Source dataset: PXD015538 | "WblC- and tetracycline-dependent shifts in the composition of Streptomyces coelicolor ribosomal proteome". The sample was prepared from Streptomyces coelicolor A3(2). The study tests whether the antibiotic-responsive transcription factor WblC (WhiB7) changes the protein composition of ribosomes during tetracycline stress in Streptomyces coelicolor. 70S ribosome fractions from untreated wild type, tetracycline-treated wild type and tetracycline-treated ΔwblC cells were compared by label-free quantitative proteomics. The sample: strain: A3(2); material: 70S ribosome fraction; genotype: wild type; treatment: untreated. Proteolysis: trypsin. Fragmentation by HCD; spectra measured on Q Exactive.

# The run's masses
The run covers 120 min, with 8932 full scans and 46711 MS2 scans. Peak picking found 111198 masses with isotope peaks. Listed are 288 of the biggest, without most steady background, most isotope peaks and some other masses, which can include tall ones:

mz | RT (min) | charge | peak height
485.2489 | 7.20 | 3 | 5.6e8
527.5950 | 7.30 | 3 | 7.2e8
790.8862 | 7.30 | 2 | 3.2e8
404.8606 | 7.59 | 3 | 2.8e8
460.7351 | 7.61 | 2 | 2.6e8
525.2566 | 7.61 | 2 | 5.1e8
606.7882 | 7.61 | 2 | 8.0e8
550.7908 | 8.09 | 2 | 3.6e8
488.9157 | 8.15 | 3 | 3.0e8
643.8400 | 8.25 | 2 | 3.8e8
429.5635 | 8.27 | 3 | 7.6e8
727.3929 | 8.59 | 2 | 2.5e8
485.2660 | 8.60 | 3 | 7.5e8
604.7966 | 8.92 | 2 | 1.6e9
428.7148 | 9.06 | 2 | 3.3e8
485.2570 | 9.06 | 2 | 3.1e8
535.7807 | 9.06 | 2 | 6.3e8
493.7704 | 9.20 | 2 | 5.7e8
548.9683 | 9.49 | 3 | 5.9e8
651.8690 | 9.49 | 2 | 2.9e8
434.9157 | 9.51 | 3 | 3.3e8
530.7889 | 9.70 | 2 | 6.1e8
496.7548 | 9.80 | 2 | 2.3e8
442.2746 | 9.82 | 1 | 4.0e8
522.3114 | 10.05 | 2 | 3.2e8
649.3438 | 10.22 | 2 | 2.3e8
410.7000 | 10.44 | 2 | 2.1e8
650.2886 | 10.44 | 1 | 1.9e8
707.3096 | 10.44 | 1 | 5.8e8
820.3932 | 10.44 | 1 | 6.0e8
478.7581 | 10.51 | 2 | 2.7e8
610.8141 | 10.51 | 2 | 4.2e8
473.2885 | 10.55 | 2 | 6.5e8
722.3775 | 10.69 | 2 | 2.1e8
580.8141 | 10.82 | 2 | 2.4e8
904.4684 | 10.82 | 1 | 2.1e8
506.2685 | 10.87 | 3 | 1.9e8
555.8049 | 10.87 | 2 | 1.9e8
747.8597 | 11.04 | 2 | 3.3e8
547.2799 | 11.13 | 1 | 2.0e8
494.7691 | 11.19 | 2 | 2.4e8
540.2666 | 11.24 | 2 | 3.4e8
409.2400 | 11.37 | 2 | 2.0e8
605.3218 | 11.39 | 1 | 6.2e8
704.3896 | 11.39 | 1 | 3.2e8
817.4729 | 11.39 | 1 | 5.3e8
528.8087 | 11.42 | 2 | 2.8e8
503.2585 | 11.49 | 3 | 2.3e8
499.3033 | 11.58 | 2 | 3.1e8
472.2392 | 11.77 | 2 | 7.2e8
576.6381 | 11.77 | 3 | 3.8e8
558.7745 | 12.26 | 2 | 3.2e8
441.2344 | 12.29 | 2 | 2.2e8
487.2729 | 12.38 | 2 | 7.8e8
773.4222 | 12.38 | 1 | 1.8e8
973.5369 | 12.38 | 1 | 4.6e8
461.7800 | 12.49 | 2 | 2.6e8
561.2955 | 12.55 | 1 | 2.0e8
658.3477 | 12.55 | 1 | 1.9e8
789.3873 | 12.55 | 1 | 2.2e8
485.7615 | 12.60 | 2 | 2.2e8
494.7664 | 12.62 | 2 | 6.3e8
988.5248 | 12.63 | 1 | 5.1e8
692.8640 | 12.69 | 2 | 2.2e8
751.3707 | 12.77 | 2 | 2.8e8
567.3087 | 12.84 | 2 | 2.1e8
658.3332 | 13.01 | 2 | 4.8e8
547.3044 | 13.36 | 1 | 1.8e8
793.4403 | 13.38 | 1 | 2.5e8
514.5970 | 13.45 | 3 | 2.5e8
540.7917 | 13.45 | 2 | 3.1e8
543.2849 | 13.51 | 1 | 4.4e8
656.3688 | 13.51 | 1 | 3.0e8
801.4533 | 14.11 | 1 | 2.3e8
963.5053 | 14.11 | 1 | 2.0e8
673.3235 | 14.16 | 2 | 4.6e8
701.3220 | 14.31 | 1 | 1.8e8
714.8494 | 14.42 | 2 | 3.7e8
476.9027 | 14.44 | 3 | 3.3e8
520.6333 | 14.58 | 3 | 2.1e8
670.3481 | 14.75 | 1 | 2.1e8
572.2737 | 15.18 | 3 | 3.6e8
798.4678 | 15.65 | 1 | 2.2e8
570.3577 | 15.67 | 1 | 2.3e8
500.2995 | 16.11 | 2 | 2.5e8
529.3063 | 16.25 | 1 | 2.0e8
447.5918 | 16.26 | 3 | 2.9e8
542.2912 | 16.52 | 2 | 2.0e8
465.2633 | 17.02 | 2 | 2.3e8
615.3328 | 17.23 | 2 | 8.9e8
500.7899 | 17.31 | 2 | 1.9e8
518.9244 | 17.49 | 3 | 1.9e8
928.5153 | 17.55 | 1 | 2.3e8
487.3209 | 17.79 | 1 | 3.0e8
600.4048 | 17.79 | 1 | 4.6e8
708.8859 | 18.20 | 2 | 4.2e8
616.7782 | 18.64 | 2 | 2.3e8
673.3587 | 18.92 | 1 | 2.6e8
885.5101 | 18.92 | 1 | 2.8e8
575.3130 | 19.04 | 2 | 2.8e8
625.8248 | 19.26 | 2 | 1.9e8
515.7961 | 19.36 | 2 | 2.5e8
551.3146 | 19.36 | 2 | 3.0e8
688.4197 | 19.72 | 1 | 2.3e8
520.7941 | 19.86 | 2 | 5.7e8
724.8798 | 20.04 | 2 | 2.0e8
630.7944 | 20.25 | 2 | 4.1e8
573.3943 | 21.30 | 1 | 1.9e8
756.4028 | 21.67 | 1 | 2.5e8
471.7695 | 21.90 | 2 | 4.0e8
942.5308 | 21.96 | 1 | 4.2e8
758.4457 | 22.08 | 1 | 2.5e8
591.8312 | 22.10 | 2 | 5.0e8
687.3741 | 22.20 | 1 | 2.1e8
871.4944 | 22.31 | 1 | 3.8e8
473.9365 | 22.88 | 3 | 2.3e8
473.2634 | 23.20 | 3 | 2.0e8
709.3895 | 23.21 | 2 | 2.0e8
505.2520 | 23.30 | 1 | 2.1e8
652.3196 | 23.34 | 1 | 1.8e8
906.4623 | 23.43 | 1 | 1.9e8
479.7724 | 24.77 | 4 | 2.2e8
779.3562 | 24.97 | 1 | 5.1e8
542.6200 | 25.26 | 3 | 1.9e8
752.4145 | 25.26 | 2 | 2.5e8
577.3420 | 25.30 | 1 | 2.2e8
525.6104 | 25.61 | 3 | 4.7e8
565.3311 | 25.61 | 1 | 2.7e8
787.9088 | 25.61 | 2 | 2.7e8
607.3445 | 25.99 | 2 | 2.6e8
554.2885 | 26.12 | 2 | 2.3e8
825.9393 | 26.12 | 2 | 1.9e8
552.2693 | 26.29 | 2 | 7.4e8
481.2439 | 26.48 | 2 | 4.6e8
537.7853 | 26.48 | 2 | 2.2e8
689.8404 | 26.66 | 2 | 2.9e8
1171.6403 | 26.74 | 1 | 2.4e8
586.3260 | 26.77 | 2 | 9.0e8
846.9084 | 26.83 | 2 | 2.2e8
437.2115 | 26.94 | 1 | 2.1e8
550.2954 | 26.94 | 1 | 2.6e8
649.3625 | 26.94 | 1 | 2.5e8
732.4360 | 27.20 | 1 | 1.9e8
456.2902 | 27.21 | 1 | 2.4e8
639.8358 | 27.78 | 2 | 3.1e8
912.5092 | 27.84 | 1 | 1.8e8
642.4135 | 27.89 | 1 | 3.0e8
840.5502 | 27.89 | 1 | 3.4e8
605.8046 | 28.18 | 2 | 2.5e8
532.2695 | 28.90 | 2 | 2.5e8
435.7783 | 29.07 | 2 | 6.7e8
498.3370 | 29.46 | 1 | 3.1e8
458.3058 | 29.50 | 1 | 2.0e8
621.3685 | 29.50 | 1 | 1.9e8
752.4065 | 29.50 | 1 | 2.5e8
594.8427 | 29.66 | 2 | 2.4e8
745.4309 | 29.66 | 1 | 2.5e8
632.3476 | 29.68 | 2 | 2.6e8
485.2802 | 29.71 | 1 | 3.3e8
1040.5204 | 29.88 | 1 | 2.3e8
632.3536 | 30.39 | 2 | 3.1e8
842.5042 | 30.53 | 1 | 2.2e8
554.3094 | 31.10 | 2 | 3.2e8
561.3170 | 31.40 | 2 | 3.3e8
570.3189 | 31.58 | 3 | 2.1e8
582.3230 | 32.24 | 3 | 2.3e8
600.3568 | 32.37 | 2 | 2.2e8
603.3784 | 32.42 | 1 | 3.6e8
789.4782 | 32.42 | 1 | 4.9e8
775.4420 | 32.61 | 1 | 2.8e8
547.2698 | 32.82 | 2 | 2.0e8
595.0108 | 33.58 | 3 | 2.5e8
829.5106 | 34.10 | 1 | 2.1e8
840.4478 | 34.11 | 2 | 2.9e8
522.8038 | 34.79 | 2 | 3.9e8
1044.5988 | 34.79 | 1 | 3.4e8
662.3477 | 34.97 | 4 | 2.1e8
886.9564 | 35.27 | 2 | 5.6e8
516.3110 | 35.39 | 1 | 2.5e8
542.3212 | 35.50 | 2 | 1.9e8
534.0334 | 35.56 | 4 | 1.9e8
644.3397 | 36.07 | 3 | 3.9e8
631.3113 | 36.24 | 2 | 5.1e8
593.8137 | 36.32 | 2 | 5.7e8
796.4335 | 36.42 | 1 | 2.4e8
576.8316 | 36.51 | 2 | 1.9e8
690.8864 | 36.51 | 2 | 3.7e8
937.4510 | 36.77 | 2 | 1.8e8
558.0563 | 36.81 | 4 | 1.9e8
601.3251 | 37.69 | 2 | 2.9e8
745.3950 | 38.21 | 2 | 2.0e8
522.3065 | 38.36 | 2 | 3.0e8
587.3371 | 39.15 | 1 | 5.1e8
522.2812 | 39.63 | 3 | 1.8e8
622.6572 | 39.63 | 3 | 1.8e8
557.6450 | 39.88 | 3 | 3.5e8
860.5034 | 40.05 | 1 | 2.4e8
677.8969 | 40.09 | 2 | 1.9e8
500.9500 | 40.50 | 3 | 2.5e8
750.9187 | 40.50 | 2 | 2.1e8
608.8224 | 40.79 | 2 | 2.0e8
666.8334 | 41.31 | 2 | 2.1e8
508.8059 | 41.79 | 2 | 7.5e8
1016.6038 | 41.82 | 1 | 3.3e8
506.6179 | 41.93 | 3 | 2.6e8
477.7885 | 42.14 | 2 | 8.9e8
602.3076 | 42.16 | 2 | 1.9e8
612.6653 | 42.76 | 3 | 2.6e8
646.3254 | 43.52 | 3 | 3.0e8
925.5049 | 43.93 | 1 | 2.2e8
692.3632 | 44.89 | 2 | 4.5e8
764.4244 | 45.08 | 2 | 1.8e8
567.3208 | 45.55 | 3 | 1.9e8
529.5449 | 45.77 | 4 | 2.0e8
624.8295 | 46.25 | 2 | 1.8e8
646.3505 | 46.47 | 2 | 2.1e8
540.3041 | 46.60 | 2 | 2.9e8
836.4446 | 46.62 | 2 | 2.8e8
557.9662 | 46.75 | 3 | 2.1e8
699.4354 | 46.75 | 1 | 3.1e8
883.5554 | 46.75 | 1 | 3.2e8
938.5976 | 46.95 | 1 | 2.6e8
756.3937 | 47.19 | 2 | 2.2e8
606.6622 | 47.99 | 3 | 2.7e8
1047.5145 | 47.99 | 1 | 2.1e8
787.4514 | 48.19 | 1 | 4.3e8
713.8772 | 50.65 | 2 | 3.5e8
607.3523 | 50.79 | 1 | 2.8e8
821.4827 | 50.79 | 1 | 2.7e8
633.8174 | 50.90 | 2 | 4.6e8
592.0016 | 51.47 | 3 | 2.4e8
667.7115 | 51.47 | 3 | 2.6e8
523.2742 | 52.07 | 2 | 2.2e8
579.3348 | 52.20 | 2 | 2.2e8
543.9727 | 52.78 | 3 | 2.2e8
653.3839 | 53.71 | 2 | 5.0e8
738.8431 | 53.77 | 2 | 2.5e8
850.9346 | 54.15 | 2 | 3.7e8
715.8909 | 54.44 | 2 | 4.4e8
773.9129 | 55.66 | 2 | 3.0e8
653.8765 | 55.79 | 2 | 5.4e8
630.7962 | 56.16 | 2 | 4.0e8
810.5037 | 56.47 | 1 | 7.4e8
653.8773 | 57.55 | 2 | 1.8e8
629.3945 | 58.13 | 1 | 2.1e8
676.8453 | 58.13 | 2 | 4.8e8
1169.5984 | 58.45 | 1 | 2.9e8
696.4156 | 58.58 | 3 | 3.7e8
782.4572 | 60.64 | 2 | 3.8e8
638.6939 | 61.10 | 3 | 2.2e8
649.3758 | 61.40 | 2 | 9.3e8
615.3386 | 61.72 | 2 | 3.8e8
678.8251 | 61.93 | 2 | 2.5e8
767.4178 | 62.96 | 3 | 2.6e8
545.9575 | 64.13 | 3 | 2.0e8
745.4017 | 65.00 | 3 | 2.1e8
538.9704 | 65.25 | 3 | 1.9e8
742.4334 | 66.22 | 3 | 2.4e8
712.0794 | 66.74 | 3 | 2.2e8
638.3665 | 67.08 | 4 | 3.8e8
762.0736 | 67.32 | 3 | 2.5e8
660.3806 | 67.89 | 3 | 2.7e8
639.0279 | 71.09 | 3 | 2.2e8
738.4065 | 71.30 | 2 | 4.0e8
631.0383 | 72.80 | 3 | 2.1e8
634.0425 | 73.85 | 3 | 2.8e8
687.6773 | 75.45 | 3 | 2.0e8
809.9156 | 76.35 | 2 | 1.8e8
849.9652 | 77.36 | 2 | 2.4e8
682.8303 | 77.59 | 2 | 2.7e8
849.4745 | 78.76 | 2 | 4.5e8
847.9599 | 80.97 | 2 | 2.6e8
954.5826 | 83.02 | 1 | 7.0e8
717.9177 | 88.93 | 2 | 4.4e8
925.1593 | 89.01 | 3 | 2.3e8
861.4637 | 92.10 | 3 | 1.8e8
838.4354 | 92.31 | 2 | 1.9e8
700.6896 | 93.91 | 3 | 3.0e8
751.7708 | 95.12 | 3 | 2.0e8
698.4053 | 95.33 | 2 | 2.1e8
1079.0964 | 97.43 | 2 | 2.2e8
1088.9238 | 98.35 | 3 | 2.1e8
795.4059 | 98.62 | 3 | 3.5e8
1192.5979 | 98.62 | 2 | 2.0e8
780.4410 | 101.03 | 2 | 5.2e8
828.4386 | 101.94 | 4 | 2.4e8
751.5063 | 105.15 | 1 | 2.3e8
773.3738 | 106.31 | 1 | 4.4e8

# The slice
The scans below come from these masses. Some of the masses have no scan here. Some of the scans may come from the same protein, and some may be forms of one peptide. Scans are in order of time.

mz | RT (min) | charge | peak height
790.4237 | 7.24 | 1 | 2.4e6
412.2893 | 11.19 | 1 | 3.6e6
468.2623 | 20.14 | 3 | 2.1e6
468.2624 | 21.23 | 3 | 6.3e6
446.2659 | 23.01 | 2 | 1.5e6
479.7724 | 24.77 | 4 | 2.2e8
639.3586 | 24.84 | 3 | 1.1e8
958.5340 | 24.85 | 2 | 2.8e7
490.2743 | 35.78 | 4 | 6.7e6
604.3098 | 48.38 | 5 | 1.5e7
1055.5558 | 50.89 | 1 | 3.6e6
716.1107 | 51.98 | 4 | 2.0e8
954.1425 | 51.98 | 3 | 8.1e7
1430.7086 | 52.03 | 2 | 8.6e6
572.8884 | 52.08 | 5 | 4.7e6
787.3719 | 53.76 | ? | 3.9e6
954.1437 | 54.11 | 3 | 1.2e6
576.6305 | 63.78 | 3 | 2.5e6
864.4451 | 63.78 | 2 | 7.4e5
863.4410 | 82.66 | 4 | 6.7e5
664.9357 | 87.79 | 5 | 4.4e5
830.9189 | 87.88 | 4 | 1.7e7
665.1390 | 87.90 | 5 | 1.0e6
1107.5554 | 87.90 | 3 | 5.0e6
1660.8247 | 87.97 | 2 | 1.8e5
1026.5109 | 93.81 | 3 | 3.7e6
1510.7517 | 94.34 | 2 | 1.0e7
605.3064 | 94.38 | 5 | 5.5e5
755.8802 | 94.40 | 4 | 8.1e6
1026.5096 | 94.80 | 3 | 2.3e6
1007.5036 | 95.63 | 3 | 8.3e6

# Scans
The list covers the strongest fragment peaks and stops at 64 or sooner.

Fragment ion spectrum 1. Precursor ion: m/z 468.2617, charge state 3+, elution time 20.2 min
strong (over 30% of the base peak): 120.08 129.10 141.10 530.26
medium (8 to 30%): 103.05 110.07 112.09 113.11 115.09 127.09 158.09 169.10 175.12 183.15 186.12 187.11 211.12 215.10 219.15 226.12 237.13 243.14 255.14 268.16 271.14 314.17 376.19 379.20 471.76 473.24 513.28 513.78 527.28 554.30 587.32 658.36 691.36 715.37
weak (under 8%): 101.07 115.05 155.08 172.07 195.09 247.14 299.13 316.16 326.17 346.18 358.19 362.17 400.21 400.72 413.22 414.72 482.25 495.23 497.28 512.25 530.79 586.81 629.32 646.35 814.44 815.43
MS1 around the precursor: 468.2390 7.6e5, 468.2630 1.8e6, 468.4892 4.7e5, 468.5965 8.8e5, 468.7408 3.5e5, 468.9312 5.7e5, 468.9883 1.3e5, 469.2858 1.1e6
Candidate peptides:
- K[Carbamidomethyl]VDVFVKGPGSGR, low
- [Carbamidomethyl]-KVDVFVKGPGSGR, very low
- KVDVFVK[Carbamidomethyl]GPGSGR, very low
Too few site-determining ions to place the modification firmly.
From: Small ribosomal subunit protein uS11 (rpsK, P72403), if the peptide is right
Marked peaks (top candidate): immonium R-NH3 112.09, immonium F 120.08, y1-NH3 158.09, y1 175.12, y5(2+) 237.13, b2-NH3 268.16, internal GPGS 299.13, internal VDV 314.17, internal DVF 362.17, y4 376.19, b3 400.21, y5 473.24, b4-NH3 482.25, y6-H2O 512.25, y6 530.26, b5-NH3 629.32, b5 646.35, y7 658.36

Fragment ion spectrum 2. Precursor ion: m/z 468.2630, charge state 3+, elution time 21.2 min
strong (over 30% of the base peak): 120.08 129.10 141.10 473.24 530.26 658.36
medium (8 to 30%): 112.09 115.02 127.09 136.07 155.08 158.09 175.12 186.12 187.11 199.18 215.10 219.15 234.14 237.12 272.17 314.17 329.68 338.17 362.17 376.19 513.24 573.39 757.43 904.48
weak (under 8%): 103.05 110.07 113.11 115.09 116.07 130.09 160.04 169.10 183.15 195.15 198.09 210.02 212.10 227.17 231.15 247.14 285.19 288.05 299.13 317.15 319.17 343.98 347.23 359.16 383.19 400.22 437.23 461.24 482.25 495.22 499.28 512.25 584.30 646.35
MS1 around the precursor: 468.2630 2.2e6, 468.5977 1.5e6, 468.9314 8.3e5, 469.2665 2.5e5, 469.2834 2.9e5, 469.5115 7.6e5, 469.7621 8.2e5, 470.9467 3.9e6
Candidate peptides:
- [Carbamidomethyl]-KVDVFVKGPGSGR, very low
- K[Carbamidomethyl]VDVFVKGPGSGR, very low
Too few site-determining ions to place the modification firmly.
From: Small ribosomal subunit protein uS11 (rpsK, P72403), if the peptide is right
Marked peaks (top candidate): immonium R-NH3 112.09, immonium F 120.08, internal GP-CO 127.09, internal GP 155.08, y1-NH3 158.09, y1 175.12, b1 186.12, internal VD-CO 187.11, internal GPG 212.10, internal VD 215.10, internal VF-CO 219.15, y5(2+) 237.12, internal VF 247.14, b2 285.19, internal GPGS 299.13, internal VDV 314.17, y3 319.17, y7(2+) 329.68, y4-NH3 359.16, internal DVF 362.17, y4 376.19, b3-NH3 383.19, b3 400.22, internal VDVF 461.24, y5 473.24, b4-NH3 482.25, b4 499.28, y6-H2O 512.25, y6-NH3 513.24, y6 530.26, b5 646.35, y7 658.36, y8 757.43

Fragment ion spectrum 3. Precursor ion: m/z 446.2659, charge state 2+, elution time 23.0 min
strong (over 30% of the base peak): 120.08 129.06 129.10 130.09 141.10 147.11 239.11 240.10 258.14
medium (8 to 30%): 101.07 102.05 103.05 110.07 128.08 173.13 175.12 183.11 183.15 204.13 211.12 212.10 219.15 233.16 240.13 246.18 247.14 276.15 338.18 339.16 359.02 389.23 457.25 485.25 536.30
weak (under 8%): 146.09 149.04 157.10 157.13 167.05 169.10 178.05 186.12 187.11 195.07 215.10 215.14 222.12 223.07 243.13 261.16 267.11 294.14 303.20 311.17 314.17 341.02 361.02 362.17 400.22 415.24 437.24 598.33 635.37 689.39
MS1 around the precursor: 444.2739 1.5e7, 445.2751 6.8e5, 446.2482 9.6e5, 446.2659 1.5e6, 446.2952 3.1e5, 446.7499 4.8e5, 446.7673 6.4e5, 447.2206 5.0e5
Candidate peptides: unassigned

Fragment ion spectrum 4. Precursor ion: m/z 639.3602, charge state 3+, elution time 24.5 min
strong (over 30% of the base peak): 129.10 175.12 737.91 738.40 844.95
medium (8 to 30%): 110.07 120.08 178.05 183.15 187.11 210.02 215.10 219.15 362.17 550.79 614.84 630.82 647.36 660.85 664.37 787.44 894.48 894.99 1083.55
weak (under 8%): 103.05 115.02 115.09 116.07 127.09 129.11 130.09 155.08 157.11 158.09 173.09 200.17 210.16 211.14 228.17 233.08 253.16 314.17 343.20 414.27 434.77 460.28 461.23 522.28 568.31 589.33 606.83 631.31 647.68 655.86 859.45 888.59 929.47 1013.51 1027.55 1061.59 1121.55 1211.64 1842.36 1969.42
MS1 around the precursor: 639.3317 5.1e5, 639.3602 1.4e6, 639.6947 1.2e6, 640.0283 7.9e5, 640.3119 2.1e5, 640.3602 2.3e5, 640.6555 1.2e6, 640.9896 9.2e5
Candidate peptides:
- KVDVFVKGPGSGRETAIR, very high
From: Small ribosomal subunit protein uS11 (rpsK, P72403)
Marked peaks: immonium F 120.08, internal GP-CO 127.09, internal GP 155.08, y1-H2O 157.11, y1-NH3 158.09, internal TA 173.09, y1 175.12, internal VD-CO 187.11, a2 200.17, b2-H2O 210.16, b2-NH3 211.14, internal VD 215.10, b2 228.17, internal VDV 314.17, b3 343.20, internal DVF 362.17, y4 460.28, internal VDVF 461.23, y10(2+) 522.28, y11(2+) 550.79, b5 589.33, y12(2+) 614.84, b13-NH3(2+) 655.86, b13(2+) 664.37, y14(2+) 737.91, y14(2+) isotope 738.40, y15(2+) 787.44, y16(2+) 844.95, y9-NH3 929.47, y11-NH3 1083.55, y12-NH3 1211.64

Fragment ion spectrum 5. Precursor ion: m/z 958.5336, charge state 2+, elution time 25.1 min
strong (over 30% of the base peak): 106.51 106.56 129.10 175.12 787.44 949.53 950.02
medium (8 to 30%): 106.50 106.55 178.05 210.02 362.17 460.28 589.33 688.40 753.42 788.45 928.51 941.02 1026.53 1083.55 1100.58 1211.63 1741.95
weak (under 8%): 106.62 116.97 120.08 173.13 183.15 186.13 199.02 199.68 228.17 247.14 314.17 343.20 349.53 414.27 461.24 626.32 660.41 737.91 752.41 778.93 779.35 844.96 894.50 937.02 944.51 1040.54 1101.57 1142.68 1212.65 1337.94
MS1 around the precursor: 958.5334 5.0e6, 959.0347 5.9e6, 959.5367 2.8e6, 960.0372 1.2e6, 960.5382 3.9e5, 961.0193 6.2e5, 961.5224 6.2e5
The same neutral mass as scan 4, at another charge. Shared peaks include that scan's b2, b3, b5, y1, y4, y14(2+), y15(2+) and y16(2+).
Candidate peptides:
- KVDVFVKGPGSGRETAIR, very high
From: Small ribosomal subunit protein uS11 (rpsK, P72403)
Marked peaks: immonium F 120.08, y1 175.12, b2 228.17, internal VF 247.14, internal VDV 314.17, b3 343.20, internal DVF 362.17, y4 460.28, internal VDVF 461.24, b5 589.33, a6 660.41, b6 688.40, y14(2+) 737.91, y15-NH3(2+) 778.93, y15(2+) 787.44, y16(2+) 844.96, y17(2+) 894.50, y9-H2O 928.51, precursor-H2O(2+) 949.53, precursor-NH3(2+) 950.02, y10-NH3 1026.53, y11-NH3 1083.55, y11 1100.58, y12-NH3 1211.63, b17 1741.95

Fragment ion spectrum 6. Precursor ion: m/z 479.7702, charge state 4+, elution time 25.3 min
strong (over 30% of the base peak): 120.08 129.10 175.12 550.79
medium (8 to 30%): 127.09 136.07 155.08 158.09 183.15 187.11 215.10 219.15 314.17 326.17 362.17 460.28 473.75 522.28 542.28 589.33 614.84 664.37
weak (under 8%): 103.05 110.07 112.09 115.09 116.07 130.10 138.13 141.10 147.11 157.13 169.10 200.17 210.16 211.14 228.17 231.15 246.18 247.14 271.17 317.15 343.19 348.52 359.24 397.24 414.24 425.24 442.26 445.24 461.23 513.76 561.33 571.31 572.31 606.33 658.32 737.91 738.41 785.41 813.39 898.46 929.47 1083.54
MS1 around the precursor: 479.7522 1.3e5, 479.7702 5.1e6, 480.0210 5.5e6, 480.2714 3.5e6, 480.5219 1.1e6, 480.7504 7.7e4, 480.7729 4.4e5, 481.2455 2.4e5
Same neutral mass as scan 5, in a different charge state and at about the same time. The peaks in common include scan 5's b2, b3, b5, y1, y4 and y14(2+).
Candidate peptides:
- KVDVFVKGPGSGRETAIR, very high
From: Small ribosomal subunit protein uS11 (rpsK, P72403)
Marked peaks: immonium R-NH3 112.09, immonium F 120.08, internal GP-CO 127.09, internal GP 155.08, y1-NH3 158.09, y1 175.12, internal VD-CO 187.11, a2 200.17, b2-H2O 210.16, b2-NH3 211.14, internal VD 215.10, internal VF-CO 219.15, b2 228.17, internal VF 247.14, y2-NH3 271.17, internal VDV 314.17, b3-NH3 326.17, b3 343.19, y10(3+) 348.52, y3 359.24, internal DVF 362.17, b4-NH3 425.24, b4 442.26, y8(2+) 445.24, y4 460.28, internal VDVF 461.23, y9(2+) 473.75, y10-NH3(2+) 513.76, y10(2+) 522.28, y11-NH3(2+) 542.28, y11(2+) 550.79, a5 561.33, y5-H2O 571.31, b5-NH3 572.31, b5 589.33, y12-NH3(2+) 606.33, y12(2+) 614.84, b13(2+) 664.37, y14(2+) 737.91, y14(2+) isotope 738.41, y9-NH3 929.47, y11-NH3 1083.54

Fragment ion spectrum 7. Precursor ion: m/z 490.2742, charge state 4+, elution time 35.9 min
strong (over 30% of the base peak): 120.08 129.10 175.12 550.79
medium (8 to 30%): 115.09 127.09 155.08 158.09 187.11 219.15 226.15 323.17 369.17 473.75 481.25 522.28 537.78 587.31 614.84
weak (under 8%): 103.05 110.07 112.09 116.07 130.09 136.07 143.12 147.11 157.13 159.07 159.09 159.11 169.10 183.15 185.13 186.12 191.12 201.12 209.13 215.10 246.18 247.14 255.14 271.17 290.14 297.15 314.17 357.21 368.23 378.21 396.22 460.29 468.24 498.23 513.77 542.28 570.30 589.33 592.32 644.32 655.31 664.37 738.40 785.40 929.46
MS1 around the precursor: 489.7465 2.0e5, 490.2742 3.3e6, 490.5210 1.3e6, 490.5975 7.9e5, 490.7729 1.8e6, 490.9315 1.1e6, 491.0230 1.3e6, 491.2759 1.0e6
Relative to scan 4, the neutral mass is about 42.01 Da heavier. The peaks in common include that scan's y1, y4, y10(2+), y11(2+) and y12(2+).
Candidate peptides:
- K[Acetyl]VDVFVKGPGSGRETAIR, moderate
- [Acetyl]-KVDVFVKGPGSGRETAIR, very low
Too few site-determining ions to place the modification firmly.
From: Small ribosomal subunit protein uS11 (rpsK, P72403)
Marked peaks (top candidate): immonium R-NH3 112.09, immonium F 120.08, a1 143.12, y1-NH3 158.09, y1 175.12, y2-NH3 271.17, internal VDV 314.17, a3 357.21, y4 460.29, y9(2+) 473.75, y10-NH3(2+) 513.77, y10(2+) 522.28, y11-NH3(2+) 542.28, y11(2+) 550.79, b11-NH3(2+) 570.30, y5 589.33, y12(2+) 614.84, y13(2+) 664.37, y9-NH3 929.46

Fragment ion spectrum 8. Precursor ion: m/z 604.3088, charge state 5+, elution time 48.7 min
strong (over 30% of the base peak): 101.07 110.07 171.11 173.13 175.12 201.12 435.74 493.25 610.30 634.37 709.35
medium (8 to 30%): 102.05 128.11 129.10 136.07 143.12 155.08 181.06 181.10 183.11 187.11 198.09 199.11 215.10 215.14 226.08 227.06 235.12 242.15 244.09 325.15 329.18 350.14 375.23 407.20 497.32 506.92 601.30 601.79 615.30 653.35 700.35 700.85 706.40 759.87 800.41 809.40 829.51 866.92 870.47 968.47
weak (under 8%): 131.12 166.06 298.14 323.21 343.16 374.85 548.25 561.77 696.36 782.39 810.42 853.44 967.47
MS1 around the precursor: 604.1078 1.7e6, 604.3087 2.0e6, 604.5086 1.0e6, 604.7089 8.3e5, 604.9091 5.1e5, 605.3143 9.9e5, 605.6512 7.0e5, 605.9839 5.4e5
Candidate peptides:
- SLQATGLEVGSIQDVTPTPHN[Deamidated]GC[Carbamidomethyl]RPPKR picked at isotope +1, moderate
From: Small ribosomal subunit protein uS11 (rpsK, P72403), if the peptide is right
Marked peaks: immonium Q 101.07, immonium E 102.05, immonium H 110.07, internal GL-CO 143.12, internal GL 171.11, a2 173.13, y1 175.12, internal TP-H2O 181.10, b2-H2O 183.11, internal DV-CO 187.11, internal TP 199.11, b2 201.12, internal DV 215.10, internal PH 235.12, internal LQ 242.15, internal QD 244.09, internal PPK 323.21, b3 329.18, internal QDV 343.16, internal PHN[Deamidated] 350.14, y9(3+) 374.85, y10(3+) 407.20, y7(2+) 435.74, y8(2+) 493.25, y4 497.32, y13(3+) 506.92, internal PTPHN[Deamidated] 548.25, y9(2+) 561.77, y10-NH3(2+) 601.79, y10(2+) 610.30, b7-H2O 653.35, y12-H2O(2+) 700.35, y12-NH3(2+) 700.85, y12(2+) 709.35, y13(2+) 759.87, b8-H2O 782.39, b8 800.41, y14(2+) 809.40, y7-NH3 853.44, y15(2+) 866.92, y7 870.47, y8-NH3 968.47

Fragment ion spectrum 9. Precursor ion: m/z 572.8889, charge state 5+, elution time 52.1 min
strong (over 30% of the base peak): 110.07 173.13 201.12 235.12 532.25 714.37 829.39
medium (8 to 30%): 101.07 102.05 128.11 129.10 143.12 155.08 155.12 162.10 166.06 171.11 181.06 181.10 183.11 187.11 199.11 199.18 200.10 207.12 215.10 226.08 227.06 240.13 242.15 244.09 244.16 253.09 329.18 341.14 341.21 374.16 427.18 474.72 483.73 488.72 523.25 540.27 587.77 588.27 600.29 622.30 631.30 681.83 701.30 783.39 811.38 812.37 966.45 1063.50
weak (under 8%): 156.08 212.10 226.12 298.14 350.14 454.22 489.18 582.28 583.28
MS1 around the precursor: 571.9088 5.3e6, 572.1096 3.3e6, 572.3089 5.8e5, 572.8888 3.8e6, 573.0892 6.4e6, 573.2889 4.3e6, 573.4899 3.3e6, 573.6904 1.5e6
Candidate peptides:
- SLQATGLEVGSIQDVTPTPHN[Deamidated]GC[Carbamidomethyl]RPPK, high
From: Small ribosomal subunit protein uS11 (rpsK, P72403)
Marked peaks: immonium Q 101.07, immonium E 102.05, immonium H 110.07, y1-H2O 129.10, y3(2+) 171.11, a2 173.13, internal TP-H2O 181.10, b2-H2O 183.11, internal DV-CO 187.11, internal TP 199.11, internal QA 200.10, b2 201.12, internal PH-CO 207.12, internal DV 215.10, internal PH 235.12, internal LQ 242.15, internal QD 244.09, y2 244.16, internal HN[Deamidated] 253.09, b3 329.18, y3 341.21, internal PHN[Deamidated] 350.14, internal GC[Carbamidomethyl]R 374.16, y8(2+) 483.73, internal N[Deamidated]GC[Carbamidomethyl]R 489.18, y9(2+) 532.25, b6-H2O 540.27, y11-H2O(2+) 622.30, y11(2+) 631.30, y12(2+) 681.83, y6 714.37, y7 829.39, y8 966.45, y9 1063.50

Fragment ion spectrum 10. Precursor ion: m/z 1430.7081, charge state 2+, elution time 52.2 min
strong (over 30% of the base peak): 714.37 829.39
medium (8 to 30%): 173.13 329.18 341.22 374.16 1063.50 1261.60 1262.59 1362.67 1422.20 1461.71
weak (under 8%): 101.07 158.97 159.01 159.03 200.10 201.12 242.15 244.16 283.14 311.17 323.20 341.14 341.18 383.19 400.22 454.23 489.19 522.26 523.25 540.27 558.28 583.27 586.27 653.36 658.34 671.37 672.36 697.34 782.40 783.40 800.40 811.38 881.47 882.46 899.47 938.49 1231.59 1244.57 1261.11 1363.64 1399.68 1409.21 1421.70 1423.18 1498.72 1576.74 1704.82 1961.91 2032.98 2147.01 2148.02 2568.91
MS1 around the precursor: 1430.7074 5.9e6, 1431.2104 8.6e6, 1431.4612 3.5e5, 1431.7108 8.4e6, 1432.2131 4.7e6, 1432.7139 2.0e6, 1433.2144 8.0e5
The same neutral mass as scan 9, in a different charge state and at about the same time. Shared peaks include that scan's b2, b3, y2, y3, y6, y7 and y9.
Candidate peptides:
- SLQATGLEVGSIQDVTPTPHN[Deamidated]GC[Carbamidomethyl]RPPK, high
From: Small ribosomal subunit protein uS11 (rpsK, P72403)
Marked peaks: immonium Q 101.07, a2 173.13, internal QA 200.10, b2 201.12, internal LQ 242.15, y2 244.16, b3-H2O 311.17, y3-H2O 323.20, b3 329.18, y3 341.22, internal GC[Carbamidomethyl]R 374.16, b4-NH3 383.19, b4 400.22, internal N[Deamidated]GC[Carbamidomethyl]R 489.19, b6-H2O 540.27, b6 558.28, b7-H2O 653.36, b7 671.37, y6-NH3 697.34, y6 714.37, b8-H2O 782.40, b8-NH3 783.40, b8 800.40, y7 829.39, b9-H2O 881.47, b9-NH3 882.46, b9 899.47, b10-H2O 938.49, y9 1063.50, y11-NH3 1244.57, y11 1261.60, y12 1362.67, b14 1399.68, precursor-H2O(2+) 1421.70, precursor-NH3(2+) 1422.20, y13 1461.71, y14 1576.74, y15 1704.82, y18 1961.91, b21 2147.01, b21 isotope 2148.02

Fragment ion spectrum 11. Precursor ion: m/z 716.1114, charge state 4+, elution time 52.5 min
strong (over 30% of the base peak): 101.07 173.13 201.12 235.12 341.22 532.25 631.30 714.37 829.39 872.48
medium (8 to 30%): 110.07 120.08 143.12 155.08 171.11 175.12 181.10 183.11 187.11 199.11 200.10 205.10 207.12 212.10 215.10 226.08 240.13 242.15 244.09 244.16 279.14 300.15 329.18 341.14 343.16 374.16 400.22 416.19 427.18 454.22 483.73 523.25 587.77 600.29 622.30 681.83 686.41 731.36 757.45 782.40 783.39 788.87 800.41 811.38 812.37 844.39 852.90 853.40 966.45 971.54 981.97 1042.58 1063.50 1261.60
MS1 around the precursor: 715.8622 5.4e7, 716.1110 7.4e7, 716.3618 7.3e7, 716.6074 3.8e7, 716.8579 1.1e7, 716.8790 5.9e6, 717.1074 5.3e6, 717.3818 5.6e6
Candidate peptides:
- SLQATGLEVGSIQDVTPTPHN[Deamidated]GC[Carbamidomethyl]RPPK picked at isotope +1, high
From: Small ribosomal subunit protein uS11 (rpsK, P72403)
Marked peaks: immonium Q 101.07, immonium H 110.07, y3(2+) 171.11, a2 173.13, internal TP-H2O 181.10, b2-H2O 183.11, internal DV-CO 187.11, internal TP 199.11, internal QA 200.10, b2 201.12, internal PH-CO 207.12, internal DV 215.10, internal PH 235.12, internal LQ 242.15, internal QD 244.09, y2 244.16, internal GLE 300.15, b3 329.18, y3 341.22, internal QDV 343.16, internal GC[Carbamidomethyl]R 374.16, b4 400.22, y8(2+) 483.73, y9(2+) 532.25, y11-H2O(2+) 622.30, y11(2+) 631.30, y12(2+) 681.83, y6 714.37, y13(2+) 731.36, b8-H2O 782.40, y14(2+) 788.87, b8 800.41, y7-NH3 812.37, y7 829.39, y15-NH3(2+) 844.39, y15(2+) 852.90, y15(2+) isotope 853.40, y8 966.45, y9 1063.50, y11 1261.60

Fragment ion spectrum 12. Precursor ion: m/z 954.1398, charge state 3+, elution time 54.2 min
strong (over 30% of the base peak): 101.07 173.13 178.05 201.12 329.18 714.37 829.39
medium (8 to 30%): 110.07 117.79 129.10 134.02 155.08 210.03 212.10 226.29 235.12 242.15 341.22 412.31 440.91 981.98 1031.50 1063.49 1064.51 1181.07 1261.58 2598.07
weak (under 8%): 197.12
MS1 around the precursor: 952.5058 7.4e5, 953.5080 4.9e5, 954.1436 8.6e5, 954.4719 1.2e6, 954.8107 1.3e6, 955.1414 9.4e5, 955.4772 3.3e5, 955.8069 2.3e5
Same neutral mass as scan 10, in a different charge state, but 2 min later. Recurring here: scan 10's b2, b3, y3, y6, y7 and y9.
Candidate peptides:
- SLQATGLEVGSIQDVTPTPHN[Deamidated]GC[Carbamidomethyl]RPPK, low
From: Small ribosomal subunit protein uS11 (rpsK, P72403), if the peptide is right
Marked peaks: immonium Q 101.07, immonium H 110.07, y1-H2O 129.10, a2 173.13, b2 201.12, internal PH 235.12, internal LQ 242.15, b3 329.18, y3 341.22, y6 714.37, y7 829.39, y9 1063.49

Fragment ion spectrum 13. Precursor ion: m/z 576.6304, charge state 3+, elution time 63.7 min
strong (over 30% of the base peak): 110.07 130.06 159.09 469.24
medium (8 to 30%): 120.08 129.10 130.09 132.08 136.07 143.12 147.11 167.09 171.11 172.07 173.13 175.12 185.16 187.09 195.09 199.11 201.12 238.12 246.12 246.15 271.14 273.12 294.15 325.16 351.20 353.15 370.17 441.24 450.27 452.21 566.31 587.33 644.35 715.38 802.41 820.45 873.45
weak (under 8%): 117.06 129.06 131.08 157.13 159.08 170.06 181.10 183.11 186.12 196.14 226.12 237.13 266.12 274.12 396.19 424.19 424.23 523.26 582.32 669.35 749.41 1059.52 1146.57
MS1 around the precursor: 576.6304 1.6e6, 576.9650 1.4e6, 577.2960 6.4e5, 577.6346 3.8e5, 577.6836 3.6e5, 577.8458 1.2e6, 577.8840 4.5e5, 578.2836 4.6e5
Candidate peptides:
- PTGNVISWASAGHVGFK, very high
From: Small ribosomal subunit protein uS11 (rpsK, P72403)
Marked peaks: immonium H 110.07, immonium F 120.08, internal AG 129.06, y1-H2O 129.10, y1-NH3 130.09, internal TG-CO 131.08, y1 147.11, internal TG 159.08, immonium W 159.09, internal GH-CO 167.09, a2 171.11, internal GN 172.07, internal IS-CO 173.13, b2-H2O 181.10, internal IS-H2O 183.11, internal GH 195.09, b2 199.11, internal IS 201.12, internal HV 237.13, b3-H2O 238.12, internal SW-CO 246.12, internal AGH 266.12, internal GNV 271.14, internal TGN 273.12, internal SW 274.12, internal GHV 294.15, y3 351.20, internal SAGH 353.15, b4 370.17, a5 441.24, y4 450.27, b5-NH3 452.21, b5 469.24, b6 582.32, y5 587.33, y6 644.35, b7 669.35, y7 715.38, y8 802.41, y9 873.45, y10 1059.52, y11 1146.57

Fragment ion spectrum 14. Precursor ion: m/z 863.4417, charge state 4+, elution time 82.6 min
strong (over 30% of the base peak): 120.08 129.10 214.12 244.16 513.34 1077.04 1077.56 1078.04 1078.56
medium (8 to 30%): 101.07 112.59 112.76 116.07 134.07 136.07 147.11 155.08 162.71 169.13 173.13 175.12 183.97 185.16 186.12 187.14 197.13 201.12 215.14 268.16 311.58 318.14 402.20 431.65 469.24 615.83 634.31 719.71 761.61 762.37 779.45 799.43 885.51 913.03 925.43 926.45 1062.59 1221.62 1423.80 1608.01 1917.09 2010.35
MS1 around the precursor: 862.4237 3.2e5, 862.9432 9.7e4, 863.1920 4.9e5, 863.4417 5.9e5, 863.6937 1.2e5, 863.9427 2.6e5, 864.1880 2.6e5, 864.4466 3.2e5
Candidate peptides:
- STFNNTIVSITDPTGNVISWASAGHVGFKGSRK picked at isotope +2, low
From: Small ribosomal subunit protein uS11 (rpsK, P72403), if the peptide is right
Marked peaks: immonium F 120.08, y1-H2O 129.10, y1 147.11, b3-H2O 318.14, internal PTGNV 469.24, y12(2+) 615.83, y7 779.45, b10 1077.56, y21(2+) 1078.56

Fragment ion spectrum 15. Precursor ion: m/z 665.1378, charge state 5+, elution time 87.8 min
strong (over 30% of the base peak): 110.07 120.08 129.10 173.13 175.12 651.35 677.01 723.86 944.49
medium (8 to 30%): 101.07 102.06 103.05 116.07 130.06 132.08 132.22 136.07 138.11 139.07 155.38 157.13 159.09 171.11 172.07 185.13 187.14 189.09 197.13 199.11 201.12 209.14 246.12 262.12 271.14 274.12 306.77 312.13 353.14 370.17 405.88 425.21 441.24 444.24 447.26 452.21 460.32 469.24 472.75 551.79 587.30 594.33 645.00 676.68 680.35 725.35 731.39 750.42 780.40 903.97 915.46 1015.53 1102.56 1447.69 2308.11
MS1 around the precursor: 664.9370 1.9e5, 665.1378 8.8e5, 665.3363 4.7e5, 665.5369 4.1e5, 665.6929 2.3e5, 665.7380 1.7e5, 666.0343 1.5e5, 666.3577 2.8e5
Candidate peptides:
- STFNNTIVSITDPTGNVISWASAGHVGFKGSR picked at isotope +1, high
From: Small ribosomal subunit protein uS11 (rpsK, P72403)
Marked peaks: immonium H 110.07, immonium F 120.08, immonium W 159.09, internal PT-CO 171.11, internal GN 172.07, internal SI-CO 173.13, y1 175.12, b2 189.09, internal PT 199.11, internal SI 201.12, internal SW-CO 246.12, internal FN 262.12, internal GNV 271.14, internal SW 274.12, internal PTGN 370.17, y8(2+) 444.24, y4 447.26, internal PTGNV 469.24, y9(2+) 472.75, y11(2+) 551.79, y12(2+) 587.30, y5 594.33, y6 651.35, y20(3+) 676.68, y20(3+) isotope 677.01, y13(2+) 680.35, y14(2+) 723.86, y7 750.42, y15(2+) 780.40, y18(2+) 915.46, y9 944.49, y10 1015.53, y11 1102.56

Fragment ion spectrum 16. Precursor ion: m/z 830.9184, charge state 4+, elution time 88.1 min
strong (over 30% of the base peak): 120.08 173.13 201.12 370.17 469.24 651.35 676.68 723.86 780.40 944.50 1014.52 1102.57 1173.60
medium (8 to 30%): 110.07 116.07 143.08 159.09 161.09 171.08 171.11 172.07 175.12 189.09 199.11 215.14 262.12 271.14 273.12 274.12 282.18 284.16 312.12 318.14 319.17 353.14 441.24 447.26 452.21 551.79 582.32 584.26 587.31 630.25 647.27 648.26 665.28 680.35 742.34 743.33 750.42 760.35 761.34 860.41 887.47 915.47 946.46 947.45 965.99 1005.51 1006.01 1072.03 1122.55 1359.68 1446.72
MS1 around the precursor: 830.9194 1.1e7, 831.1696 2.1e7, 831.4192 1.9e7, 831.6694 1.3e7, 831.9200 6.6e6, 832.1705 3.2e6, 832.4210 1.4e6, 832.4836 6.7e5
Candidate peptides:
- STFNNTIVSITDPTGNVISWASAGHVGFKGSR, very high
From: Small ribosomal subunit protein uS11 (rpsK, P72403)
Marked peaks: immonium H 110.07, immonium F 120.08, immonium W 159.09, a2 161.09, b2-H2O 171.08, internal PT-CO 171.11, internal GN 172.07, internal SI-CO 173.13, y1 175.12, b2 189.09, internal PT 199.11, internal SI 201.12, internal TI 215.14, internal FN 262.12, internal GNV 271.14, internal TGN 273.12, internal SW 274.12, b3-H2O 318.14, y3 319.17, internal PTGN 370.17, y4 447.26, internal PTGNV 469.24, y11(2+) 551.79, internal PTGNVI 582.32, y12(2+) 587.31, b6-H2O 647.27, b6-NH3 648.26, y6 651.35, b6 665.28, y20(3+) 676.68, y13(2+) 680.35, y14(2+) 723.86, y7 750.42, b7-H2O 760.35, b7-NH3 761.34, y15(2+) 780.40, b8-NH3 860.41, y8 887.47, y18(2+) 915.47, y9 944.50, b9-H2O 946.46, b9-NH3 947.45, y19(2+) 965.99, y20-H2O(2+) 1005.51, y20-NH3(2+) 1006.01, y20(2+) 1014.52, y21(2+) 1072.03, y11 1102.57, y22(2+) 1122.55, y12 1173.60, y13 1359.68, y14 1446.72

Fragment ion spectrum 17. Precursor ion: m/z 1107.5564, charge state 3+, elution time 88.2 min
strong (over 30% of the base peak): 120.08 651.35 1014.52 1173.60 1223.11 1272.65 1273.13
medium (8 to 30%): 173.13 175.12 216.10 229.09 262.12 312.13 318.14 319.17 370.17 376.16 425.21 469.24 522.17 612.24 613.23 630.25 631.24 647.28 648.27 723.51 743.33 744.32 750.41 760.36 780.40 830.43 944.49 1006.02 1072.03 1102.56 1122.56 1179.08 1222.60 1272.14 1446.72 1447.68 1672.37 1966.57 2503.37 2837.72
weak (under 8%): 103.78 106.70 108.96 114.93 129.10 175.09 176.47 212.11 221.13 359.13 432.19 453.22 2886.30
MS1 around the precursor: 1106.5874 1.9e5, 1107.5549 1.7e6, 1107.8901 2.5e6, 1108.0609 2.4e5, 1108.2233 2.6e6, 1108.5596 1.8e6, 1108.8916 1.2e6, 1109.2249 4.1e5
The same neutral mass as scan 16, in a different charge state and at about the same time. Shared peaks include scan 16's y9, y11, y12, y14, y15(2+), y20(2+), y21(2+) and y22(2+).
Candidate peptides:
- STFNNTIVSITDPTGNVISWASAGHVGFKGSR, high
From: Small ribosomal subunit protein uS11 (rpsK, P72403)
Marked peaks: immonium F 120.08, y1 175.12, internal NT 216.10, internal NN 229.09, internal FN 262.12, b3-H2O 318.14, y3 319.17, internal PTGN 370.17, internal FNN 376.16, b4-H2O 432.19, internal PTGNV 469.24, b6-H2O 647.28, b6-NH3 648.27, y6 651.35, y7 750.41, b7-H2O 760.36, y15(2+) 780.40, y9 944.49, y20-NH3(2+) 1006.02, y20(2+) 1014.52, y21(2+) 1072.03, y11 1102.56, y22(2+) 1122.56, y12 1173.60, y23(2+) 1179.08, y24(2+) 1222.60, y24(2+) isotope 1223.11, y25(2+) 1272.14, y14 1446.72

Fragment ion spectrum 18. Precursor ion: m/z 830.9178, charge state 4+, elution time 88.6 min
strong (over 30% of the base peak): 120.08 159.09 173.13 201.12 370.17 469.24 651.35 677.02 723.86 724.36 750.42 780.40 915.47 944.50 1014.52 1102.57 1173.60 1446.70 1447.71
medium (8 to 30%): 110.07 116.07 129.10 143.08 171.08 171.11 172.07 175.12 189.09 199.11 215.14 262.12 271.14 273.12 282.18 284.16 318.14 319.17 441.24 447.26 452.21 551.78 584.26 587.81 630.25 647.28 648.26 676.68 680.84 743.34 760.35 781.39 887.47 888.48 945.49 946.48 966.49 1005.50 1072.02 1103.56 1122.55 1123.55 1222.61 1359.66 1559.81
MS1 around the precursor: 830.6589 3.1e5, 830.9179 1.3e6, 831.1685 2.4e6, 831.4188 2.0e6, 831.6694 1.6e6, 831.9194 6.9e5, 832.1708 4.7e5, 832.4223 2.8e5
The same precursor as scan 16. Shared peaks include that scan's y14, y14(2+), y15(2+), y18(2+), y20(2+), y20(3+), y21(2+) and y22(2+).
Candidate peptides:
- STFNNTIVSITDPTGNVISWASAGHVGFKGSR, very high
From: Small ribosomal subunit protein uS11 (rpsK, P72403)
Marked peaks: immonium H 110.07, immonium F 120.08, immonium W 159.09, b2-H2O 171.08, internal PT-CO 171.11, internal GN 172.07, internal SI-CO 173.13, y1 175.12, b2 189.09, internal PT 199.11, internal SI 201.12, internal TI 215.14, internal FN 262.12, internal GNV 271.14, internal TGN 273.12, b3-H2O 318.14, y3 319.17, internal PTGN 370.17, y4 447.26, internal PTGNV 469.24, y11(2+) 551.78, b6-H2O 647.28, b6-NH3 648.26, y6 651.35, y20(3+) 676.68, y20(3+) isotope 677.02, y14(2+) 723.86, y14(2+) isotope 724.36, y7 750.42, b7-H2O 760.35, y15(2+) 780.40, y8 887.47, y18(2+) 915.47, y9 944.50, y20-H2O(2+) 1005.50, y20(2+) 1014.52, y21(2+) 1072.02, y11 1102.57, y22(2+) 1122.55, y12 1173.60, y24(2+) 1222.61, y14 1446.70, y14 isotope 1447.71, y15 1559.81

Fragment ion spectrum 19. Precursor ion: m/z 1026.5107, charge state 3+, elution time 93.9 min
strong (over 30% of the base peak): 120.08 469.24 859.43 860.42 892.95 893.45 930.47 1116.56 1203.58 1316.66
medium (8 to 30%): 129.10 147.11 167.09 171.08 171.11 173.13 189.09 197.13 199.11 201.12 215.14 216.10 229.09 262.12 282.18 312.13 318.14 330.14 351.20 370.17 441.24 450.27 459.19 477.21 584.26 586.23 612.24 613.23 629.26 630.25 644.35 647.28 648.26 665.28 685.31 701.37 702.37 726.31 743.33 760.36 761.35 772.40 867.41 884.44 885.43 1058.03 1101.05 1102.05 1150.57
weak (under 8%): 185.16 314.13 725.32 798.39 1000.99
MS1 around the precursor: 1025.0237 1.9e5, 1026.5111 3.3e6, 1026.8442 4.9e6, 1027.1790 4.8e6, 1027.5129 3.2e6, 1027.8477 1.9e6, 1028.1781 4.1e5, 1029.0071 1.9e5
Against scan 18, this peptide measures about 243.13 Da lighter. Recurring here: scan 18's b2. Moved by the same mass: that scan's y8 to 644.35 (y5 here), y9 to 701.37 (y6 here), y11 to 859.43 (y8 here), y12 to 930.47 (y9 here), y14 to 1203.58 (y11 here).
Candidate peptides:
- STFNNTIVSITDPTGNVISWASAGH[Carbamidomethyl]VGFK, high
From: Small ribosomal subunit protein uS11 (rpsK, P72403)
Marked peaks: immonium F 120.08, y1-H2O 129.10, y1 147.11, b2-H2O 171.08, internal PT-CO 171.11, internal SI-CO 173.13, b2 189.09, internal TI-H2O 197.13, internal PT 199.11, internal SI 201.12, internal TI 215.14, internal NT 216.10, internal NN 229.09, internal FN 262.12, internal NNT-H2O 312.13, internal TDP 314.13, b3-H2O 318.14, internal NNT 330.14, y3 351.20, internal PTGN 370.17, y4 450.27, internal PTGNV 469.24, internal TFNN 477.21, y5 644.35, b6-H2O 647.28, b6-NH3 648.26, b6 665.28, y6 701.37, b7-H2O 760.36, b7-NH3 761.35, y7 772.40, y8 859.43, y17-NH3(2+) 884.44, y17(2+) 892.95, y17(2+) isotope 893.45, y9 930.47, y19(2+) 1000.99, y21(2+) 1101.05, y10 1116.56, y22(2+) 1150.57, y11 1203.58, y12 1316.66

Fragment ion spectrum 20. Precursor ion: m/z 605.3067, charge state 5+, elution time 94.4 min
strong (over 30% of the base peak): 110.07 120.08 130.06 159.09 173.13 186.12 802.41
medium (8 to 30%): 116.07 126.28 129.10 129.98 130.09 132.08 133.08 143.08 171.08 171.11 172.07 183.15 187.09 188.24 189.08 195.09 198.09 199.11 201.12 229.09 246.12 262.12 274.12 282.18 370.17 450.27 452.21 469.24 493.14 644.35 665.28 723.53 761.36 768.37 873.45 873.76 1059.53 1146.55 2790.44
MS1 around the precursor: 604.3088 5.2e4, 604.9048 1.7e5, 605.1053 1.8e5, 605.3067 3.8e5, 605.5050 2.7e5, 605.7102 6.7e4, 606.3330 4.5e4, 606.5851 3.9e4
Candidate peptides:
- STFNNTIVSITDPTGNVISWASAGHVGFK picked at isotope +2, high
From: Small ribosomal subunit protein uS11 (rpsK, P72403)
Marked peaks: immonium H 110.07, immonium F 120.08, y1-H2O 129.10, y1-NH3 130.09, immonium W 159.09, b2-H2O 171.08, internal PT-CO 171.11, internal GN 172.07, internal SI-CO 173.13, b2 189.08, internal GH 195.09, internal PT 199.11, internal SI 201.12, internal SW-CO 246.12, internal FN 262.12, internal SW 274.12, internal PTGN 370.17, y4 450.27, internal PTGNV 469.24, y6 644.35, b6 665.28, b7-NH3 761.36, y8 802.41, y9 873.45, y10 1059.53, y11 1146.55

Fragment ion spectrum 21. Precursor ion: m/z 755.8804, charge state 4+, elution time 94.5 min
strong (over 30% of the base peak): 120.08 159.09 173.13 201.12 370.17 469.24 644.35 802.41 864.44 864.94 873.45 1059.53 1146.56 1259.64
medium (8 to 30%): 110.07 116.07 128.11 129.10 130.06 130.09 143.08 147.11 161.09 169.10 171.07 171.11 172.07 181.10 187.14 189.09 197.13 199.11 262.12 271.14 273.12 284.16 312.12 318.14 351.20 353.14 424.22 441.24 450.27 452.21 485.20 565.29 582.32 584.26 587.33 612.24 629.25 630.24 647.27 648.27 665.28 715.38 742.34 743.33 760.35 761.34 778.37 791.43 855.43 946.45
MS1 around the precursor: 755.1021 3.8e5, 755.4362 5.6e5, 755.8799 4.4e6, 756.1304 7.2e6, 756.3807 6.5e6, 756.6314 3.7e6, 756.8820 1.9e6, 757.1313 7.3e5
Compared with scan 19, the neutral mass is about 57.02 Da lighter. The peaks in common include scan 19's b2, b6, y1, y3 and y4. Moved by the same mass: that scan's y5 to 587.33, y6 to 644.35, y7 to 715.38, y8 to 802.41, y9 to 873.45.
Candidate peptides:
- STFNNTIVSITDPTGNVISWASAGHVGFK, very high
From: Small ribosomal subunit protein uS11 (rpsK, P72403)
Marked peaks: immonium H 110.07, immonium F 120.08, y1-H2O 129.10, y1-NH3 130.09, y1 147.11, immonium W 159.09, a2 161.09, b2-H2O 171.07, internal PT-CO 171.11, internal GN 172.07, internal SI-CO 173.13, internal PT-H2O 181.10, b2 189.09, internal PT 199.11, internal SI 201.12, internal FN 262.12, internal GNV 271.14, internal TGN 273.12, b3-H2O 318.14, y3 351.20, internal PTGN 370.17, y4 450.27, internal PTGNV 469.24, internal PTGNVI 582.32, y5 587.33, y6 644.35, b6-H2O 647.27, b6 665.28, y7 715.38, b7-H2O 760.35, b7-NH3 761.34, b7 778.37, y8 802.41, y17-H2O(2+) 855.43, y17(2+) 864.44, y17(2+) isotope 864.94, y9 873.45, b9-H2O 946.45, y10 1059.53, y11 1146.56, y12 1259.64

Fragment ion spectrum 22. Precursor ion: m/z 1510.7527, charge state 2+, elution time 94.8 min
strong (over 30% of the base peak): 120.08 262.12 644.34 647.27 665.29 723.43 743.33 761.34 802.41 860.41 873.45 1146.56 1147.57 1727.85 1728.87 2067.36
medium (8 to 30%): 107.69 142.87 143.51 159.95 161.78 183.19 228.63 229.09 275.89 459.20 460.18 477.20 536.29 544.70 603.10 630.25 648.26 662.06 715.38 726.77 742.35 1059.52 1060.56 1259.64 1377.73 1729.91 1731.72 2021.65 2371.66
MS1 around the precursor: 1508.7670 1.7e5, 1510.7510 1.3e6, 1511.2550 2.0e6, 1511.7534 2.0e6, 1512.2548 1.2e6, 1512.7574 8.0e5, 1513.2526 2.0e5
The same neutral mass as scan 21, at another charge and at about the same time. Shared peaks include that scan's b6, y6, y7, y8, y9, y10, y11 and y12.
Candidate peptides:
- STFNNTIVSITDPTGNVISWASAGHVGFK, high
From: Small ribosomal subunit protein uS11 (rpsK, P72403)
Marked peaks: immonium F 120.08, internal TFNN 477.20, y6 644.34, b6-H2O 647.27, b6-NH3 648.26, b6 665.29, y7 715.38, b7-NH3 761.34, y8 802.41, y9 873.45, y10 1059.52, y11 1146.56, y11 isotope 1147.57, y12 1259.64, y17 1727.85

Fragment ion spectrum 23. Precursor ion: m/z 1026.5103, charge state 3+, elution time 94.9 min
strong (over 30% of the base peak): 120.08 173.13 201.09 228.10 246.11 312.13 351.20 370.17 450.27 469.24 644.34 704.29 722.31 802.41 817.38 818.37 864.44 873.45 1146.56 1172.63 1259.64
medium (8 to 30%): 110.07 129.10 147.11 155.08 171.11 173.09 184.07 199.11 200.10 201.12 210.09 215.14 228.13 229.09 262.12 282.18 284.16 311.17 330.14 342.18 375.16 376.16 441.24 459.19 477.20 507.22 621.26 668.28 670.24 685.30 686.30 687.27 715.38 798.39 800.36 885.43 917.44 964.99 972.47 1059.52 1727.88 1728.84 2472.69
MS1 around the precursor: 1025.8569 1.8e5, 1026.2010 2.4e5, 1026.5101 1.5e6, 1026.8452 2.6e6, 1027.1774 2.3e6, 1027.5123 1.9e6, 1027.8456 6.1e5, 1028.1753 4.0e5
Same precursor as scan 19. A modification may sit on another residue here, which would move the fragments between the two sites. Recurring here: scan 19's y1, y3 and y4.
Candidate peptides:
- [Carbamidomethyl]-STFNNTIVSITDPTGNVISWASAGHVGFK, moderate
From: Small ribosomal subunit protein uS11 (rpsK, P72403), if the peptide is right
Marked peaks: immonium H 110.07, immonium F 120.08, y1-H2O 129.10, y1 147.11, internal PT-CO 171.11, internal SI-CO 173.13, internal PT 199.11, internal SI 201.12, internal TI 215.14, b2-H2O 228.10, b2 246.11, internal FN 262.12, internal NNT-H2O 312.13, internal NNT 330.14, y3 351.20, internal PTGN 370.17, b3-H2O 375.16, internal FNN 376.16, y4 450.27, internal PTGNV 469.24, internal TFNN 477.20, b4 507.22, b5 621.26, y6 644.34, b6-H2O 704.29, y7 715.38, b6 722.31, y8 802.41, b7-H2O 817.38, b7-NH3 818.37, y17(2+) 864.44, y9 873.45, b8-NH3 917.44, y19(2+) 972.47, y10 1059.52, y11 1146.56, y12 1259.64, y17 1727.88

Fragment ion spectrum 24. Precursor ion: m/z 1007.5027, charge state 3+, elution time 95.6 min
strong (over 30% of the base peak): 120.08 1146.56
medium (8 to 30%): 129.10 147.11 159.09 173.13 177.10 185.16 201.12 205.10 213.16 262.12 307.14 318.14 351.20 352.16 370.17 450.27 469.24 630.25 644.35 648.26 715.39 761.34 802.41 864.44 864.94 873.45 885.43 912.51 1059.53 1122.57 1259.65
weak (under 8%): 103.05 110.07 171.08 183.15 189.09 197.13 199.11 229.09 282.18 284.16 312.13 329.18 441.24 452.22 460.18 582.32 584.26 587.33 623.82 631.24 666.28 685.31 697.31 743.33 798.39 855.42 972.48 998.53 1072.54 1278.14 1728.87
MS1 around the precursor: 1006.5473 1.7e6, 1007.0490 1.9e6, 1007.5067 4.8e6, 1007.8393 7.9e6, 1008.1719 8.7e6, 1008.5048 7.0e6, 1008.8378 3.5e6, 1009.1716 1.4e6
Same neutral mass as scan 22, at another charge. The peaks in common include that scan's y6, y7, y8, y9, y10, y11 and y12.
Candidate peptides:
- STFNNTIVSITDPTGNVISWASAGHVGFK, very high
From: Small ribosomal subunit protein uS11 (rpsK, P72403)
Marked peaks: immonium H 110.07, immonium F 120.08, y1-H2O 129.10, y1 147.11, immonium W 159.09, b2-H2O 171.08, internal SI-CO 173.13, internal GF-CO 177.10, internal IV-CO 185.16, b2 189.09, internal PT 199.11, internal SI 201.12, internal GF 205.10, internal IV 213.16, internal NN 229.09, internal FN 262.12, b3-H2O 318.14, internal NTI 329.18, y3 351.20, internal PTGN 370.17, y4 450.27, internal PTGNV 469.24, internal PTGNVI 582.32, y5 587.33, y6 644.35, b6-NH3 648.26, y7 715.39, b7-NH3 761.34, y8 802.41, y17(2+) 864.44, y17(2+) isotope 864.94, y9 873.45, y19(2+) 972.48, y10 1059.53, y21(2+) 1072.54, y11 1146.56, y12 1259.65

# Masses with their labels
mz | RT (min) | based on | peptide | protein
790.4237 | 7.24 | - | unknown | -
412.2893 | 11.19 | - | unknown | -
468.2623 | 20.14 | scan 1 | K[Carbamidomethyl]VDVFVKGPGSGR (only a guess) | rpsK, if the peptide is right
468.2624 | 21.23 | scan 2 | [Carbamidomethyl]-KVDVFVKGPGSGR (only a guess) | rpsK, if the peptide is right
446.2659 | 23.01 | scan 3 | unknown | -
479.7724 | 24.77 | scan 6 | KVDVFVKGPGSGRETAIR | rpsK
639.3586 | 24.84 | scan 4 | KVDVFVKGPGSGRETAIR | rpsK
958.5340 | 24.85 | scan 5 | KVDVFVKGPGSGRETAIR | rpsK
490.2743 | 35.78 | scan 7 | K[Acetyl]VDVFVKGPGSGRETAIR (site uncertain) | rpsK
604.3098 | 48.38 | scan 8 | SLQATGLEVGSIQDVTPTPHN[Deamidated]GC[Carbamidomethyl]RPPKR picked at isotope +1 (uncertain) | rpsK, if the peptide is right
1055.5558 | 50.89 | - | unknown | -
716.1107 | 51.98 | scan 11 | SLQATGLEVGSIQDVTPTPHN[Deamidated]GC[Carbamidomethyl]RPPK picked at isotope +1 | rpsK
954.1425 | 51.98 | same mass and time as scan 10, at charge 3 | SLQATGLEVGSIQDVTPTPHN[Deamidated]GC[Carbamidomethyl]RPPK | rpsK
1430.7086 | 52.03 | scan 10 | SLQATGLEVGSIQDVTPTPHN[Deamidated]GC[Carbamidomethyl]RPPK | rpsK
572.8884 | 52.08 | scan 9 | SLQATGLEVGSIQDVTPTPHN[Deamidated]GC[Carbamidomethyl]RPPK | rpsK
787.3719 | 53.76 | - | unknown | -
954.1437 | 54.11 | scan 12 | SLQATGLEVGSIQDVTPTPHN[Deamidated]GC[Carbamidomethyl]RPPK (uncertain) | rpsK, if the peptide is right
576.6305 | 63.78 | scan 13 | PTGNVISWASAGHVGFK | rpsK
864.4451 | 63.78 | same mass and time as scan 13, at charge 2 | PTGNVISWASAGHVGFK | rpsK
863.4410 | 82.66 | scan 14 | STFNNTIVSITDPTGNVISWASAGHVGFKGSRK picked at isotope +2 (uncertain) | rpsK, if the peptide is right
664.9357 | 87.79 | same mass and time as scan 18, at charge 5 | STFNNTIVSITDPTGNVISWASAGHVGFKGSR | rpsK
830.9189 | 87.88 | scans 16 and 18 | STFNNTIVSITDPTGNVISWASAGHVGFKGSR | rpsK
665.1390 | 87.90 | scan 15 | STFNNTIVSITDPTGNVISWASAGHVGFKGSR picked at isotope +1 | rpsK
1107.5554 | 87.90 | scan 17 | STFNNTIVSITDPTGNVISWASAGHVGFKGSR | rpsK
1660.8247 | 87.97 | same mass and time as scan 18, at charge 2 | STFNNTIVSITDPTGNVISWASAGHVGFKGSR | rpsK
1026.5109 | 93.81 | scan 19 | STFNNTIVSITDPTGNVISWASAGH[Carbamidomethyl]VGFK | rpsK
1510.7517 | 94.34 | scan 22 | STFNNTIVSITDPTGNVISWASAGHVGFK | rpsK
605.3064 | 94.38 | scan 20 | STFNNTIVSITDPTGNVISWASAGHVGFK picked at isotope +2 | rpsK
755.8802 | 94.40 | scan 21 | STFNNTIVSITDPTGNVISWASAGHVGFK | rpsK
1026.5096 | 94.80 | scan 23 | [Carbamidomethyl]-STFNNTIVSITDPTGNVISWASAGHVGFK (uncertain) | rpsK, if the peptide is right
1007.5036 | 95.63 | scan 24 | STFNNTIVSITDPTGNVISWASAGHVGFK | rpsK

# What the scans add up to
- Scans 4, 5, 6, 7, 9, 10, 11, 13, 15, 16, 17, 18, 19, 20, 21, 22 and 24: 5 peptides of Small ribosomal subunit protein uS11 (rpsK, P72403). These scans cover residues 30-61 and 86-130 of its 134 residues. Scans 1, 2, 8, 12, 14 and 23 may belong here too.